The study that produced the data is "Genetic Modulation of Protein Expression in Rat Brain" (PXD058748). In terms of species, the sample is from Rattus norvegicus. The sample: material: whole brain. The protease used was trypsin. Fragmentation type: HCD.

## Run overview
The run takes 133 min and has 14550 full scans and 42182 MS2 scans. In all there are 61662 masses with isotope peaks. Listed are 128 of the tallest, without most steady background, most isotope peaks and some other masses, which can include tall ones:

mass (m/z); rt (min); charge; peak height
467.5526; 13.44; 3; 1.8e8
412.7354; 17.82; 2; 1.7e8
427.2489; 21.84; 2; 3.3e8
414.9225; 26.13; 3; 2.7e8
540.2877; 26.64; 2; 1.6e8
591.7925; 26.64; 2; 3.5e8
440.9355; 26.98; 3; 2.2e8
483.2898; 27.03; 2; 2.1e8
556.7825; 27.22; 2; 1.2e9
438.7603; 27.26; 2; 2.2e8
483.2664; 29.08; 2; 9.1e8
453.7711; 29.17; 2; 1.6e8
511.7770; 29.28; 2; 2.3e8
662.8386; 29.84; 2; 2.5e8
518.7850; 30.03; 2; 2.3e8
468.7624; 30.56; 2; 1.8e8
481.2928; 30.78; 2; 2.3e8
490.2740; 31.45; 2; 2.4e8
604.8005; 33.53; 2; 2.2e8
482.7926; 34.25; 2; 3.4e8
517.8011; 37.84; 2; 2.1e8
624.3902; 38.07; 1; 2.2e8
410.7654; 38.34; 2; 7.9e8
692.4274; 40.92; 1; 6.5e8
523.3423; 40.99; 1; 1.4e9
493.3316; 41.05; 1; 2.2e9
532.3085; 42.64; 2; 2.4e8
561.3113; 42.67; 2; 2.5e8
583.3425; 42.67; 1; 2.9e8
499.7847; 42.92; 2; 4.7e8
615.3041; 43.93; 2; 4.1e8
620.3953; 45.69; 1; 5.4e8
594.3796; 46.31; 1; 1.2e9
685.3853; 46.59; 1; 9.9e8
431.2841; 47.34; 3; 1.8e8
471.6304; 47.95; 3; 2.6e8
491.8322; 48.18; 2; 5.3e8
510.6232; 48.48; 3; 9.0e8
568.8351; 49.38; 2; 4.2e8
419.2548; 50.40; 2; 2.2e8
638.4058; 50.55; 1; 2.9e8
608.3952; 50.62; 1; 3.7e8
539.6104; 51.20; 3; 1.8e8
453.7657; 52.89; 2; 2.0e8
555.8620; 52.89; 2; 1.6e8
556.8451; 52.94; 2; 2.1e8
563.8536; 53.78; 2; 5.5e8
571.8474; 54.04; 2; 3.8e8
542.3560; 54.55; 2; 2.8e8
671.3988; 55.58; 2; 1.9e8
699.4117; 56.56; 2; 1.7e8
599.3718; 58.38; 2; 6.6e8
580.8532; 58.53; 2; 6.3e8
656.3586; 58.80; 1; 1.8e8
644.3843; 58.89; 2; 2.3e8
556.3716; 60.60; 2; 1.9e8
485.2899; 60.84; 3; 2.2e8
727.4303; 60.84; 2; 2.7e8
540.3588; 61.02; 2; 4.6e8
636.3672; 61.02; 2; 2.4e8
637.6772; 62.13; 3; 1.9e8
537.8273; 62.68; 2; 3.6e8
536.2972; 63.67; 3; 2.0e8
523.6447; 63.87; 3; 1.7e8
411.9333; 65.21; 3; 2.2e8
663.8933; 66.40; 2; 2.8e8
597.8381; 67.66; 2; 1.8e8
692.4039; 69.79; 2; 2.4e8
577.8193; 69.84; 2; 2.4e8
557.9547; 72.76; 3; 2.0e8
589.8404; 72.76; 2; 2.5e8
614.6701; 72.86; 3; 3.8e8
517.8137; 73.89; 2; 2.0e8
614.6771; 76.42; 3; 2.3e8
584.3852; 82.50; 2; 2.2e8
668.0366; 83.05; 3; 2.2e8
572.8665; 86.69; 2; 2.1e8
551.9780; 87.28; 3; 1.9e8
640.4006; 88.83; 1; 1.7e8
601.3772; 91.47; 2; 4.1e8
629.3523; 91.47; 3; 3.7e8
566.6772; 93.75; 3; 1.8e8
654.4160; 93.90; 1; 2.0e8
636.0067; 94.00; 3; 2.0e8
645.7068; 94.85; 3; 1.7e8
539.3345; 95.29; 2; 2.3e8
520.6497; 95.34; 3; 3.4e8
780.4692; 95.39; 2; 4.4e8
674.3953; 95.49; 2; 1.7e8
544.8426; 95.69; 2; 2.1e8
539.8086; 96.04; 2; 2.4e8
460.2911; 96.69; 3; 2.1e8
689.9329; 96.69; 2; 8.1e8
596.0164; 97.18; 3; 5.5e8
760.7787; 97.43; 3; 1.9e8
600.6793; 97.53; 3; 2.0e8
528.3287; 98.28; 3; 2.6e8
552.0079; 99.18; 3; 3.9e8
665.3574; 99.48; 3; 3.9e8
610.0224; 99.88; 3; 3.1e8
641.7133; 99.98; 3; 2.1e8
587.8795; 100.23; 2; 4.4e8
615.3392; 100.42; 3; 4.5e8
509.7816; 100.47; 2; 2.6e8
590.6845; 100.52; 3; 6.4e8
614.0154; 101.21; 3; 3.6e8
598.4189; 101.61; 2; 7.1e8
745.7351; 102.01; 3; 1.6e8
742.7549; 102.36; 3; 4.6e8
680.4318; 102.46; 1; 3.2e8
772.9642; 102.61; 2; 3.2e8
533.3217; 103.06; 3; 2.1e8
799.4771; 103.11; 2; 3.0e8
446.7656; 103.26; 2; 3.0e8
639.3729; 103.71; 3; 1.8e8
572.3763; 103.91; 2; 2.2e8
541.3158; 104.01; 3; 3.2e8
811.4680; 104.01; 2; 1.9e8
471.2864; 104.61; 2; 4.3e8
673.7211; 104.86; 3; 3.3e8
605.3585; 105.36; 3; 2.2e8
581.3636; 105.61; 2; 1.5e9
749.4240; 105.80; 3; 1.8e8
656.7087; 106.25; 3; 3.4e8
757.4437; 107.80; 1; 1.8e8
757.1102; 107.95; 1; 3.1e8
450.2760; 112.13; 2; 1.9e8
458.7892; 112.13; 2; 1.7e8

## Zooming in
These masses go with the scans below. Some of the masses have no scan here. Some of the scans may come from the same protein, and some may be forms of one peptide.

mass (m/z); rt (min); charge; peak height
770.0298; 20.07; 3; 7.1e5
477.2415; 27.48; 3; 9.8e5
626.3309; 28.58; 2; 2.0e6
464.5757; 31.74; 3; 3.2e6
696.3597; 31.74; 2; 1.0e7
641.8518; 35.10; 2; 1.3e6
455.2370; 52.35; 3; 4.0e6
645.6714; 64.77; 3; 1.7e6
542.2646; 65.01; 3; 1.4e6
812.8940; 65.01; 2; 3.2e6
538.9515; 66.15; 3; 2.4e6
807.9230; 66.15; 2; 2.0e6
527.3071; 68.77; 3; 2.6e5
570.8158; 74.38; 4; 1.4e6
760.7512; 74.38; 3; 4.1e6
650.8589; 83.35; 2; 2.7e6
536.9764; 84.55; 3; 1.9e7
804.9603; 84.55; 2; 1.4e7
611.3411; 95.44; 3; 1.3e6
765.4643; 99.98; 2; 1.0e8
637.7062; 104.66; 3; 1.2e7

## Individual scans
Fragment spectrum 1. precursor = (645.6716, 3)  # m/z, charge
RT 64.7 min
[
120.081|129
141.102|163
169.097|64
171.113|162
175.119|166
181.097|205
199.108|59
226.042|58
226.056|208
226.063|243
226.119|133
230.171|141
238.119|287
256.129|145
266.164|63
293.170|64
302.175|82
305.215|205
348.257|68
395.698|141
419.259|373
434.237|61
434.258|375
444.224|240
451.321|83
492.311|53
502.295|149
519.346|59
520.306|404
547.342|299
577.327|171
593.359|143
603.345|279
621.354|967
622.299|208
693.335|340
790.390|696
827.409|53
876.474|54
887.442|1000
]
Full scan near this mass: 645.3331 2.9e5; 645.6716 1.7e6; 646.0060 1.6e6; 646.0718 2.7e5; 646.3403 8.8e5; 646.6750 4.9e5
Candidate sequences:
1. [TMTpro]-NTTPTGATPPAGMASTR, very strong
Peak identities: 887.442: y9 | 621.354: b3 | 790.390: y8 | 520.306: b2 | 419.259: b1 | 693.335: y7 | 238.119: internal PTG-H2O | 603.345: b3-H2O | 444.224: y9++ | 622.299: y6 | 181.097: internal TP-H2O | 305.215: tag ion | 175.119: y1 | 141.102: internal PA-CO | 171.113: internal TP-CO | 502.295: b2-H2O | 256.129: internal PTG | 593.359: a3 | 395.698: y8++ | 226.119: internal PAG | 169.097: internal PA | 434.237: y4 | 199.108: internal TP | 876.474: b6 | 492.311: a2

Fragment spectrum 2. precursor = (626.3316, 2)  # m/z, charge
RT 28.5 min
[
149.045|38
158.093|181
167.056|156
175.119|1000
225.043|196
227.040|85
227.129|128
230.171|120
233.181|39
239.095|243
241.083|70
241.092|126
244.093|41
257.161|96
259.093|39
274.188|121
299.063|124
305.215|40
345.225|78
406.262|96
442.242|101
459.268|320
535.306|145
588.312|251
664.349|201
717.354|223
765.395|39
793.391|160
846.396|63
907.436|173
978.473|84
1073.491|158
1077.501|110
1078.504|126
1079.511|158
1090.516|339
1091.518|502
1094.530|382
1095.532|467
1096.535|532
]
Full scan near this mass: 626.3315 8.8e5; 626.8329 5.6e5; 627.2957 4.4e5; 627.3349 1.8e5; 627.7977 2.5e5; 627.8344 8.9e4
Candidate sequences:
1. [TMTpro]-TEEENAVR, very strong
Peak identities: 175.119: y1 | 459.268: y4 | 588.312: y5 | 717.354: y6 | 664.349: b3 | 158.093: y1-NH3 | 907.436: b5 | 793.391: b4 | 535.306: b2 | 274.188: y2 | 442.242: y4-NH3 | 257.161: y2-NH3 | 406.262: b1 | 978.473: b6 | 345.225: y3 | 241.083: internal EE-H2O | 846.396: y7 | 244.093: internal EN | 305.215: tag ion | 765.395: a4 | 259.093: internal EE

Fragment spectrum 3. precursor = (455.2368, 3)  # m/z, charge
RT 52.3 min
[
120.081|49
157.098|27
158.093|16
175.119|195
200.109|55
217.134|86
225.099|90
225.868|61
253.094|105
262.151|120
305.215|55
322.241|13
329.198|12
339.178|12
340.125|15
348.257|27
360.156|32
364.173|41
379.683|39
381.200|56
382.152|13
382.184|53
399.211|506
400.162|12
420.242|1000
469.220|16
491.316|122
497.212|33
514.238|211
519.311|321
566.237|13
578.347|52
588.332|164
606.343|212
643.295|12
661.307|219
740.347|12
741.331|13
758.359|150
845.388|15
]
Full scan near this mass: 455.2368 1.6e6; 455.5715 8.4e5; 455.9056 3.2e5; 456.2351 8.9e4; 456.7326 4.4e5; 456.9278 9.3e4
Candidate sequences:
1. [TMTpro]-DVSPFDHSR, very strong
Peak identities: 420.242: b1 | 399.211: y3 | 519.311: b2 | 661.307: y5 | 606.343: b3 | 514.238: y4 | 175.119: y1 | 588.332: b3-H2O | 758.359: y6 | 491.316: a2 | 262.151: y2 | 253.094: internal DH | 225.099: internal HS | 381.200: y3-H2O | 305.215: tag ion | 200.109: y3++ | 382.184: y3-NH3 | 578.347: a3 | 120.081: imm F | 379.683: y6++ | 497.212: y4-NH3 | 360.156: internal PFD | 158.093: y1-NH3 | 340.125: internal DHS | 845.388: y7 | 741.331: y6-NH3 | 400.162: internal FDH | 740.347: y6-H2O | 643.295: y5-H2O

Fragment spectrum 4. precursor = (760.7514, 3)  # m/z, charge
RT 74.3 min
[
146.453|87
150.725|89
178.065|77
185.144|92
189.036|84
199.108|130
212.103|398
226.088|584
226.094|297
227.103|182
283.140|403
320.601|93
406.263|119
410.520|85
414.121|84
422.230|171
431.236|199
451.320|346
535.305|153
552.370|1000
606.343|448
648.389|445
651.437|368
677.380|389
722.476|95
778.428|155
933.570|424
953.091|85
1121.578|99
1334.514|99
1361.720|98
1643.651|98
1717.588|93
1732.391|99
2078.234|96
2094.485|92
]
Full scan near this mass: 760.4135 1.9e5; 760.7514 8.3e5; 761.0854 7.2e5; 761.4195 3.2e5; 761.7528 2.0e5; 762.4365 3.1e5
Candidate sequences:
1. [TMTpro]-TEAATTAGNPEPNAVTK[TMTpro], very strong
Peak identities: 552.370: y2 | 606.343: b3 | 933.570: y6 | 283.140: internal PNA | 212.103: internal NP | 677.380: b4 | 651.437: y3 | 451.320: y1 | 227.103: internal PE | 778.428: b5 | 535.305: b2 | 199.108: internal PE-CO | 406.263: b1 | 1121.578: b9 | 722.476: y4

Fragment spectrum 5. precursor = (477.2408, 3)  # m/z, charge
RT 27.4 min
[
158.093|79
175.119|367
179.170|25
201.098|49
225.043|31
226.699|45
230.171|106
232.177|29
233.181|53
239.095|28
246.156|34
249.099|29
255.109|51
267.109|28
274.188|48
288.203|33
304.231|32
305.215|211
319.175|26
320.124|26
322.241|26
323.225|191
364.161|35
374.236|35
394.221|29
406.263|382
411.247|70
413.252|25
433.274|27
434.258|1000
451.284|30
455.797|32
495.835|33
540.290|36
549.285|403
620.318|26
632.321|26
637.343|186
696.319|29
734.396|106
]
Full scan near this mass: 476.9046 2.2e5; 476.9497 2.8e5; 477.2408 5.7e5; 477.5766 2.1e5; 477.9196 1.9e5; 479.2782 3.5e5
Candidate sequences:
1. [TMTpro]-EDM[Oxidation]PPEHVR, very strong
Peak identities: 434.258: b1 | 549.285: b2 | 406.263: a1 | 175.119: y1 | 305.215: tag ion | 637.343: y5 | 734.396: y6 | 158.093: y1-NH3 | 411.247: y3 | 274.188: y2 | 540.290: y4 | 364.161: internal PEH | 696.319: b3 | 394.221: y3-NH3 | 249.099: internal EH-H2O | 267.109: internal EH | 620.318: y5-NH3 | 632.321: b3-CH4SO | 319.175: y5++

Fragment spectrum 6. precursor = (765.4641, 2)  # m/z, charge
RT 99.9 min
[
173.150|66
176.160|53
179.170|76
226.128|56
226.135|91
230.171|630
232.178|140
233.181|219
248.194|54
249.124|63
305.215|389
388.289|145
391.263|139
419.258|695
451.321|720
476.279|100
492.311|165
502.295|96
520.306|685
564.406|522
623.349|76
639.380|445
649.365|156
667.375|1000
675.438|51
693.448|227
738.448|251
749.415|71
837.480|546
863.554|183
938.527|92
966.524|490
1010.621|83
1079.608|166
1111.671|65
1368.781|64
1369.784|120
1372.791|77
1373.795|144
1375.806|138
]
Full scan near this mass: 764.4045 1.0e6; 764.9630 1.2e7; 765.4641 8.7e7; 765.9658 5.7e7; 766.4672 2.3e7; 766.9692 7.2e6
Candidate sequences:
1. [TMTpro]-GGTGLFELK[TMTpro], moderate
Peak identities: 451.321: y1 | 419.258: b2 | 520.306: b3 | 837.480: b6 | 564.406: y2 | 966.524: b7 | 305.215: tag ion | 693.448: y3 | 1079.608: b8 | 492.311: a3 | 391.263: a2 | 502.295: b3-H2O | 938.527: a7 | 1010.621: y6 | 1111.671: y7 | 675.438: y3-H2O

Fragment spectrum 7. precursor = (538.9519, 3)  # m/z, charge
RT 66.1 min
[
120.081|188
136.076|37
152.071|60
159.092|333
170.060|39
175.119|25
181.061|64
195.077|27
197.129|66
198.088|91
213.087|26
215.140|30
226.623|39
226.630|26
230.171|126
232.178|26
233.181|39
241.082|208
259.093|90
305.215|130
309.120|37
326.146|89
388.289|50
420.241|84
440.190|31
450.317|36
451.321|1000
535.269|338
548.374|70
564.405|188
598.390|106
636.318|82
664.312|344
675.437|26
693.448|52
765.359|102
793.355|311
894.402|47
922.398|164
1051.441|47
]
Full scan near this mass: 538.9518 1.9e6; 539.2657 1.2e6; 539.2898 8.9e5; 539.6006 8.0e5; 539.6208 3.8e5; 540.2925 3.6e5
Candidate sequences:
1. [TMTpro]-DDEEEELK[TMTpro], very strong
Peak identities: 451.321: y1 | 664.312: b3 | 535.269: b2 | 793.355: b4 | 241.082: internal EE-H2O | 564.405: y2 | 922.398: b5 | 305.215: tag ion | 765.359: a4 | 259.093: internal EE | 420.241: b1 | 636.318: a3 | 693.448: y3 | 894.402: a5 | 1051.441: b6 | 675.437: y3-H2O

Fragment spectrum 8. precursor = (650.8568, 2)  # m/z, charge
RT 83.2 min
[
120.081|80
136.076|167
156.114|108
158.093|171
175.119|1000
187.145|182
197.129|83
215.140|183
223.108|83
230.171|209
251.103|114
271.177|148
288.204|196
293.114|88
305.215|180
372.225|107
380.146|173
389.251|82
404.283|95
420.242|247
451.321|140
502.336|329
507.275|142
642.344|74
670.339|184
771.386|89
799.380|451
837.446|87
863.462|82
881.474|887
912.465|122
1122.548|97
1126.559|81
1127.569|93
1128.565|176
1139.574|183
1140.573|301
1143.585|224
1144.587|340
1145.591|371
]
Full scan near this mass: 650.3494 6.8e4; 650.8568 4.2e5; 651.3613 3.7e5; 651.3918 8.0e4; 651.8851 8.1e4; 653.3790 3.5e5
Candidate sequences:
1. [TMTpro]-DSYELTLR, very strong
Peak identities: 175.119: y1 | 881.474: y7 | 799.380: b4 | 502.336: y4 | 420.242: b1 | 288.204: y2 | 670.339: b3 | 215.140: internal LT | 187.145: internal LT-CO | 305.215: tag ion | 380.146: internal SYE | 158.093: y1-NH3 | 136.076: imm Y | 271.177: y2-NH3 | 507.275: b2 | 912.465: b5 | 251.103: internal SY | 372.225: y3-NH3 | 771.386: a4 | 293.114: internal YE | 223.108: internal SY-CO | 197.129: internal LT-H2O | 863.462: y7-H2O | 389.251: y3 | 642.344: precursor-NH3++

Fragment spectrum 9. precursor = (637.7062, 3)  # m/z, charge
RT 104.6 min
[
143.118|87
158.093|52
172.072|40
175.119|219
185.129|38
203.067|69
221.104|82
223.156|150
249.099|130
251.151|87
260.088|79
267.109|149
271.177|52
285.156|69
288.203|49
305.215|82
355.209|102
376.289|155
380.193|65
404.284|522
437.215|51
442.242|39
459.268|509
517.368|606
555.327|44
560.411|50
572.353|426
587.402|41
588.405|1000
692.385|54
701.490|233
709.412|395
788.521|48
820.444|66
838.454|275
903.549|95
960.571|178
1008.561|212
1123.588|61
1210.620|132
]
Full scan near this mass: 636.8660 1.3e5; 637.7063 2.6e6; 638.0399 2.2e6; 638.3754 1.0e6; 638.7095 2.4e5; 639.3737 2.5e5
Candidate sequences:
1. [TMTpro]-VLAISDGIEHIGNLR, very strong
Peak identities: 588.405: b3 | 517.368: b2 | 404.284: b1 | 459.268: y4 | 572.353: y5 | 709.412: y6 | 838.454: y7 | 701.490: b4 | 175.119: y1 | 1008.561: y9 | 960.571: b7 | 376.289: a1 | 223.156: internal HI-CO | 267.109: internal EH | 1210.620: y11 | 249.099: internal EH-H2O | 355.209: y6++ | 903.549: b6 | 251.151: internal HI | 305.215: tag ion | 260.088: internal SDG | 285.156: internal IGN | 203.067: internal SD | 820.444: y7-H2O | 380.193: internal IEH | 1123.588: y10 | 692.385: y6-NH3 | 271.177: y2-NH3 | 158.093: y1-NH3 | 437.215: internal GIEH | 560.411: a3 | 288.203: y2 | 788.521: b5 | 555.327: y5-NH3 | 172.072: internal GN | 442.242: y4-NH3 | 185.129: internal LA

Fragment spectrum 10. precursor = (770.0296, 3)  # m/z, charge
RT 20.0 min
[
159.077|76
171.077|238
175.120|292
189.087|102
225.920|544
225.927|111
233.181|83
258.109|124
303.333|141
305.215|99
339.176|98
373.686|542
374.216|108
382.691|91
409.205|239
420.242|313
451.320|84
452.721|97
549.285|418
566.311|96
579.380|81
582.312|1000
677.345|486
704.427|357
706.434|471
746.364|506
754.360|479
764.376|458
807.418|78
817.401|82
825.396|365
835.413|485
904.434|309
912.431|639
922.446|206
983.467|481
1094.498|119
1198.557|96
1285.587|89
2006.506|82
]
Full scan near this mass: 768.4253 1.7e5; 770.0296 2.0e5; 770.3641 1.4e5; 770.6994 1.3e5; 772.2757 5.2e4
Candidate sequences:
1. [TMTpro]-DEQSASTSSQASAGDAHQAR, very strong
Peak identities: 582.312: y5 | 912.431: y9 | 746.364: b4-H2O | 677.345: b3 | 835.413: b5 | 983.467: y10 | 754.360: y7 | 764.376: b4 | 549.285: b2 | 825.396: y8 | 420.242: b1 | 904.434: b6-H2O | 175.120: y1 | 171.077: internal ST-H2O | 922.446: b6 | 258.109: internal EQ | 1094.498: y11-NH3 | 374.216: y3 | 189.087: internal ST | 305.215: tag ion | 1198.557: y12 | 1285.587: y13 | 817.401: b5-H2O | 807.418: a5 | 159.077: internal SA

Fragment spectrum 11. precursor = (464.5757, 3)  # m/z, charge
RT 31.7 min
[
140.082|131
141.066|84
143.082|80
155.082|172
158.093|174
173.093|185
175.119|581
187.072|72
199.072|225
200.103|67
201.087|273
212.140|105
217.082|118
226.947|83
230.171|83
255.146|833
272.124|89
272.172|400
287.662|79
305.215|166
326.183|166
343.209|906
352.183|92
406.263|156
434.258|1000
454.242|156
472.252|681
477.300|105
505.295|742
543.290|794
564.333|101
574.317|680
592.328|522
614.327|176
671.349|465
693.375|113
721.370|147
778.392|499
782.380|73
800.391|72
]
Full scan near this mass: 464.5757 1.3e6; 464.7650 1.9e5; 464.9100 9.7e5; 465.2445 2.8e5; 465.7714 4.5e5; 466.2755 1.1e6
Candidate sequences:
1. [TMTpro]-EASEGAAEAPR, very strong
Peak identities: 434.258: b1 | 343.209: y3 | 255.146: y2-NH3 | 543.290: y5 | 505.295: b2 | 472.252: y4 | 574.317: b3-H2O | 175.119: y1 | 592.328: b3 | 778.392: b5 | 671.349: y7 | 272.172: y2 | 201.087: internal AE | 199.072: internal SE-H2O | 173.093: internal AE-CO | 614.327: y6 | 158.093: y1-NH3 | 326.183: y3-NH3 | 305.215: tag ion | 406.263: a1 | 454.242: y4-H2O | 721.370: b4 | 217.082: internal SE | 693.375: a4 | 477.300: a2 | 564.333: a3 | 272.124: internal AAE | 143.082: internal AA | 782.380: y8-H2O | 800.391: y8 | 187.072: internal EG | 200.103: internal GAA

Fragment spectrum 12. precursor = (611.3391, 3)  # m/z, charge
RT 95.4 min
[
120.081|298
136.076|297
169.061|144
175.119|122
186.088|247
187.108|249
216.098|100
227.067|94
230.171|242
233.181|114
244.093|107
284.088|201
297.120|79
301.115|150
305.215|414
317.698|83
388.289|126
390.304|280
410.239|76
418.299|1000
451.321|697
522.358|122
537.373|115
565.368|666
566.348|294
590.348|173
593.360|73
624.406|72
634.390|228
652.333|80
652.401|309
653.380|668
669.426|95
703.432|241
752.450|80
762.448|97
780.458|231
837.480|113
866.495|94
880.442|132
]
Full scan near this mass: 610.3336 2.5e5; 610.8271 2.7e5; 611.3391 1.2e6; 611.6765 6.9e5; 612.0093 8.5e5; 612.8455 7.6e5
Candidate sequences:
1. [TMTpro]-LFSQGQDVSDK[TMTpro], very strong
Peak identities: 418.299: b1 | 451.321: y1 | 653.380: y3 | 565.368: b2 | 305.215: tag ion | 652.401: b3 | 120.081: imm F | 566.348: y2 | 390.304: a1 | 187.108: internal VS | 186.088: internal QG | 780.458: b4 | 634.390: b3-H2O | 301.115: internal GQD | 537.373: a2 | 837.480: b5 | 244.093: internal QD | 216.098: internal SQ | 762.448: b4-H2O | 752.450: y4 | 624.406: a3

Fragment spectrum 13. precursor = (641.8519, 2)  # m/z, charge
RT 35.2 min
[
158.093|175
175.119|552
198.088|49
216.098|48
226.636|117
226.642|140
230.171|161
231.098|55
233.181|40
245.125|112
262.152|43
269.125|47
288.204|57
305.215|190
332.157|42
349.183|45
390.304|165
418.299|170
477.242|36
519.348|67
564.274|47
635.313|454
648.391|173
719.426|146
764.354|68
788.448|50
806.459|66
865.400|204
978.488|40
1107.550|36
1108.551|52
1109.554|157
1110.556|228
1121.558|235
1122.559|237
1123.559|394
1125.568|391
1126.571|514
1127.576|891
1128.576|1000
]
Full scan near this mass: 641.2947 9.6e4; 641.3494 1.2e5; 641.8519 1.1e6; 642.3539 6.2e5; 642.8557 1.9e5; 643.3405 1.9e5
Candidate sequences:
1. [TMTpro]-ITEASQSSR, very strong
Peak identities: 175.119: y1 | 635.313: y6 | 865.400: y8 | 305.215: tag ion | 158.093: y1-NH3 | 648.391: b3 | 418.299: b1 | 390.304: a1 | 719.426: b4 | 245.125: y2-NH3 | 764.354: y7 | 519.348: b2 | 806.459: b5 | 788.448: b5-H2O | 564.274: y5 | 349.183: y3 | 262.152: y2 | 332.157: y3-NH3 | 477.242: y4

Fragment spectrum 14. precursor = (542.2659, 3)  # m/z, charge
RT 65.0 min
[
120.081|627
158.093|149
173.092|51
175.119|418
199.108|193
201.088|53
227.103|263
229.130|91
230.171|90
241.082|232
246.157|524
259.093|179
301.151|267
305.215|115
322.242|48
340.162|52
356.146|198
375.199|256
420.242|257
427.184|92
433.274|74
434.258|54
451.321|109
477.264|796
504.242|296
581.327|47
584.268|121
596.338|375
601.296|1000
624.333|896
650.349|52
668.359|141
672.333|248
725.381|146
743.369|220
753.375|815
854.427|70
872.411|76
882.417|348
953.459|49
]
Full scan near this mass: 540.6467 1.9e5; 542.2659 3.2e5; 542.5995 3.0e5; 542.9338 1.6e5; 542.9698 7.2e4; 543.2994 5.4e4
Candidate sequences:
1. [TMTpro]-DGFEEAAPEEAR, very strong
Peak identities: 601.296: y5 | 624.333: b3 | 753.375: b4 | 477.264: b2 | 120.081: imm F | 246.157: y2 | 175.119: y1 | 596.338: a3 | 882.417: b5 | 504.242: y4 | 301.151: y5++ | 227.103: internal PE | 420.242: b1 | 375.199: y3 | 672.333: y6 | 241.082: internal EE-H2O | 743.369: y7 | 356.146: internal PEE | 199.108: internal PE-CO | 259.093: internal EE | 158.093: y1-NH3 | 725.381: a4 | 584.268: y5-NH3 | 305.215: tag ion | 427.184: internal APEE | 229.130: y2-NH3 | 872.411: y8 | 854.427: a5 | 201.088: internal EA | 173.092: internal EA-CO | 953.459: b6

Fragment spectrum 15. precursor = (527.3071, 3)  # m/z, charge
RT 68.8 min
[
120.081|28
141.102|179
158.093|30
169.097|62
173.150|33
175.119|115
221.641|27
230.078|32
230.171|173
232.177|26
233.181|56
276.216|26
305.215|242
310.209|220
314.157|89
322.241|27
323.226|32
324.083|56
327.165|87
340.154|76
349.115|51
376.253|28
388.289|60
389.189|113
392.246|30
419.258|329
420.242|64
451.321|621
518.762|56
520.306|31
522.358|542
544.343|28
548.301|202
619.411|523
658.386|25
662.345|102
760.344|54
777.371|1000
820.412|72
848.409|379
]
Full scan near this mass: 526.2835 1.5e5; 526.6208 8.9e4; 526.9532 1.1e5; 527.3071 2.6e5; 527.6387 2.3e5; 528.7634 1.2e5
Candidate sequences:
1. [TMTpro]-NENDAIPAK[TMTpro], strong
Peak identities: 777.371: b4 | 451.321: y1 | 522.358: y2 | 619.411: y3 | 848.409: b5 | 419.258: b1 | 305.215: tag ion | 310.209: y3++ | 548.301: b2 | 141.102: internal PA-CO | 662.345: b3 | 820.412: a5 | 169.097: internal PA | 760.344: b4-NH3 | 230.078: internal ND | 520.306: a2

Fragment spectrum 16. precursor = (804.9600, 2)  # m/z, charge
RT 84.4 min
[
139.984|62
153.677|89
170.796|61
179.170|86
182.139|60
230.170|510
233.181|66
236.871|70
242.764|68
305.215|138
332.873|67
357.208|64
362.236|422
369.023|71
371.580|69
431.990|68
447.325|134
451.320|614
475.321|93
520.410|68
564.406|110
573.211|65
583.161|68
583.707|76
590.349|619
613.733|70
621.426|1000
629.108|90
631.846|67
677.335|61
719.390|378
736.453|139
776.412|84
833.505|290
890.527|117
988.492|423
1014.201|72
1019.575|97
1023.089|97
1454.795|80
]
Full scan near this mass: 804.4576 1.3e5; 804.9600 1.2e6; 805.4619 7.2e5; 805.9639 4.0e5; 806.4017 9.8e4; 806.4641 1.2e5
Candidate sequences:
1. [TMTpro]-GIDEGPDGLK[TMTpro], very strong
Peak identities: 621.426: y3 | 590.349: b3 | 451.320: y1 | 988.492: b7 | 362.236: b1 | 719.390: b4 | 833.505: y5 | 736.453: y4 | 305.215: tag ion | 447.325: a2 | 890.527: y6 | 564.406: y2 | 1019.575: y7 | 475.321: b2 | 776.412: b5

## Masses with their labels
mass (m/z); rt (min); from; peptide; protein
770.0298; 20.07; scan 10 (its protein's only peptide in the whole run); [TMTpro]-DEQSASTSSQASAGDAHQAR; Synm (rests on one peptide)
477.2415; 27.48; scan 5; [TMTpro]-EDM[Oxidation]PPEHVR; Prpf8
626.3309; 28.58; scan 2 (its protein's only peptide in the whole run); [TMTpro]-TEEENAVR; Map9 (rests on one peptide)
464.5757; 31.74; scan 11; [TMTpro]-EASEGAAEAPR; Clic6
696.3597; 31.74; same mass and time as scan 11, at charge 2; [TMTpro]-EASEGAAEAPR; Clic6
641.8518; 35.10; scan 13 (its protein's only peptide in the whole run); [TMTpro]-ITEASQSSR; Naa25 (rests on one peptide)
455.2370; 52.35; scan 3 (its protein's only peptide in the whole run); [TMTpro]-DVSPFDHSR; Ptpn1 (rests on one peptide)
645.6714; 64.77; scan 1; [TMTpro]-NTTPTGATPPAGMASTR; Map4
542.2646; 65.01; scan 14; [TMTpro]-DGFEEAAPEEAR; Clic6
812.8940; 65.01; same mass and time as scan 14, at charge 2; [TMTpro]-DGFEEAAPEEAR; Clic6
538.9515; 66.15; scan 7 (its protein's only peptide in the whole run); [TMTpro]-DDEEEELK[TMTpro]; Ctnnbl1 (rests on one peptide)
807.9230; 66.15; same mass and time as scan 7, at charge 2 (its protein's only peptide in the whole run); [TMTpro]-DDEEEELK[TMTpro]; Ctnnbl1 (rests on one peptide)
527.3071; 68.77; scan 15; [TMTpro]-NENDAIPAK[TMTpro]; Afdn
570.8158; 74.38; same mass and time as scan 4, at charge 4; [TMTpro]-TEAATTAGNPEPNAVTK[TMTpro]; Map4
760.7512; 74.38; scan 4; [TMTpro]-TEAATTAGNPEPNAVTK[TMTpro]; Map4
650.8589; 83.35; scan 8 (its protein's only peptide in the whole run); [TMTpro]-DSYELTLR; Pcdh7 (rests on one peptide)
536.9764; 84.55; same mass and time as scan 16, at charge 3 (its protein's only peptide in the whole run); [TMTpro]-GIDEGPDGLK[TMTpro]; Gpd1l (rests on one peptide)
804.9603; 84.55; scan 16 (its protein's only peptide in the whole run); [TMTpro]-GIDEGPDGLK[TMTpro]; Gpd1l (rests on one peptide)
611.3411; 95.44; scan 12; [TMTpro]-LFSQGQDVSDK[TMTpro]; Afdn
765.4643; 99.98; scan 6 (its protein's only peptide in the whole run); [TMTpro]-GGTGLFELK[TMTpro] (uncertain); Polr1a, if the peptide is right (rests on one peptide)
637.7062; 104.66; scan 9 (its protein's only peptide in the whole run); [TMTpro]-VLAISDGIEHIGNLR; Slc6a11 (rests on one peptide)

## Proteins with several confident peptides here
- Scans 1 and 4: 2 peptides of Microtubule-associated protein (Map4, A0A8I5ZRQ1). These scans cover residues 624-640 and 712-728 of its 904 residues.
- Scans 11 and 14: 2 peptides of Chloride intracellular channel protein 6 (Clic6, Q811Q2). These scans cover residues 38-48 and 250-261 of its 612 residues.
- Scans 12 and 15: 2 peptides of Afadin (Afdn, O35889). These scans cover residues 130-138 and 1802-1812 of its 1829 residues.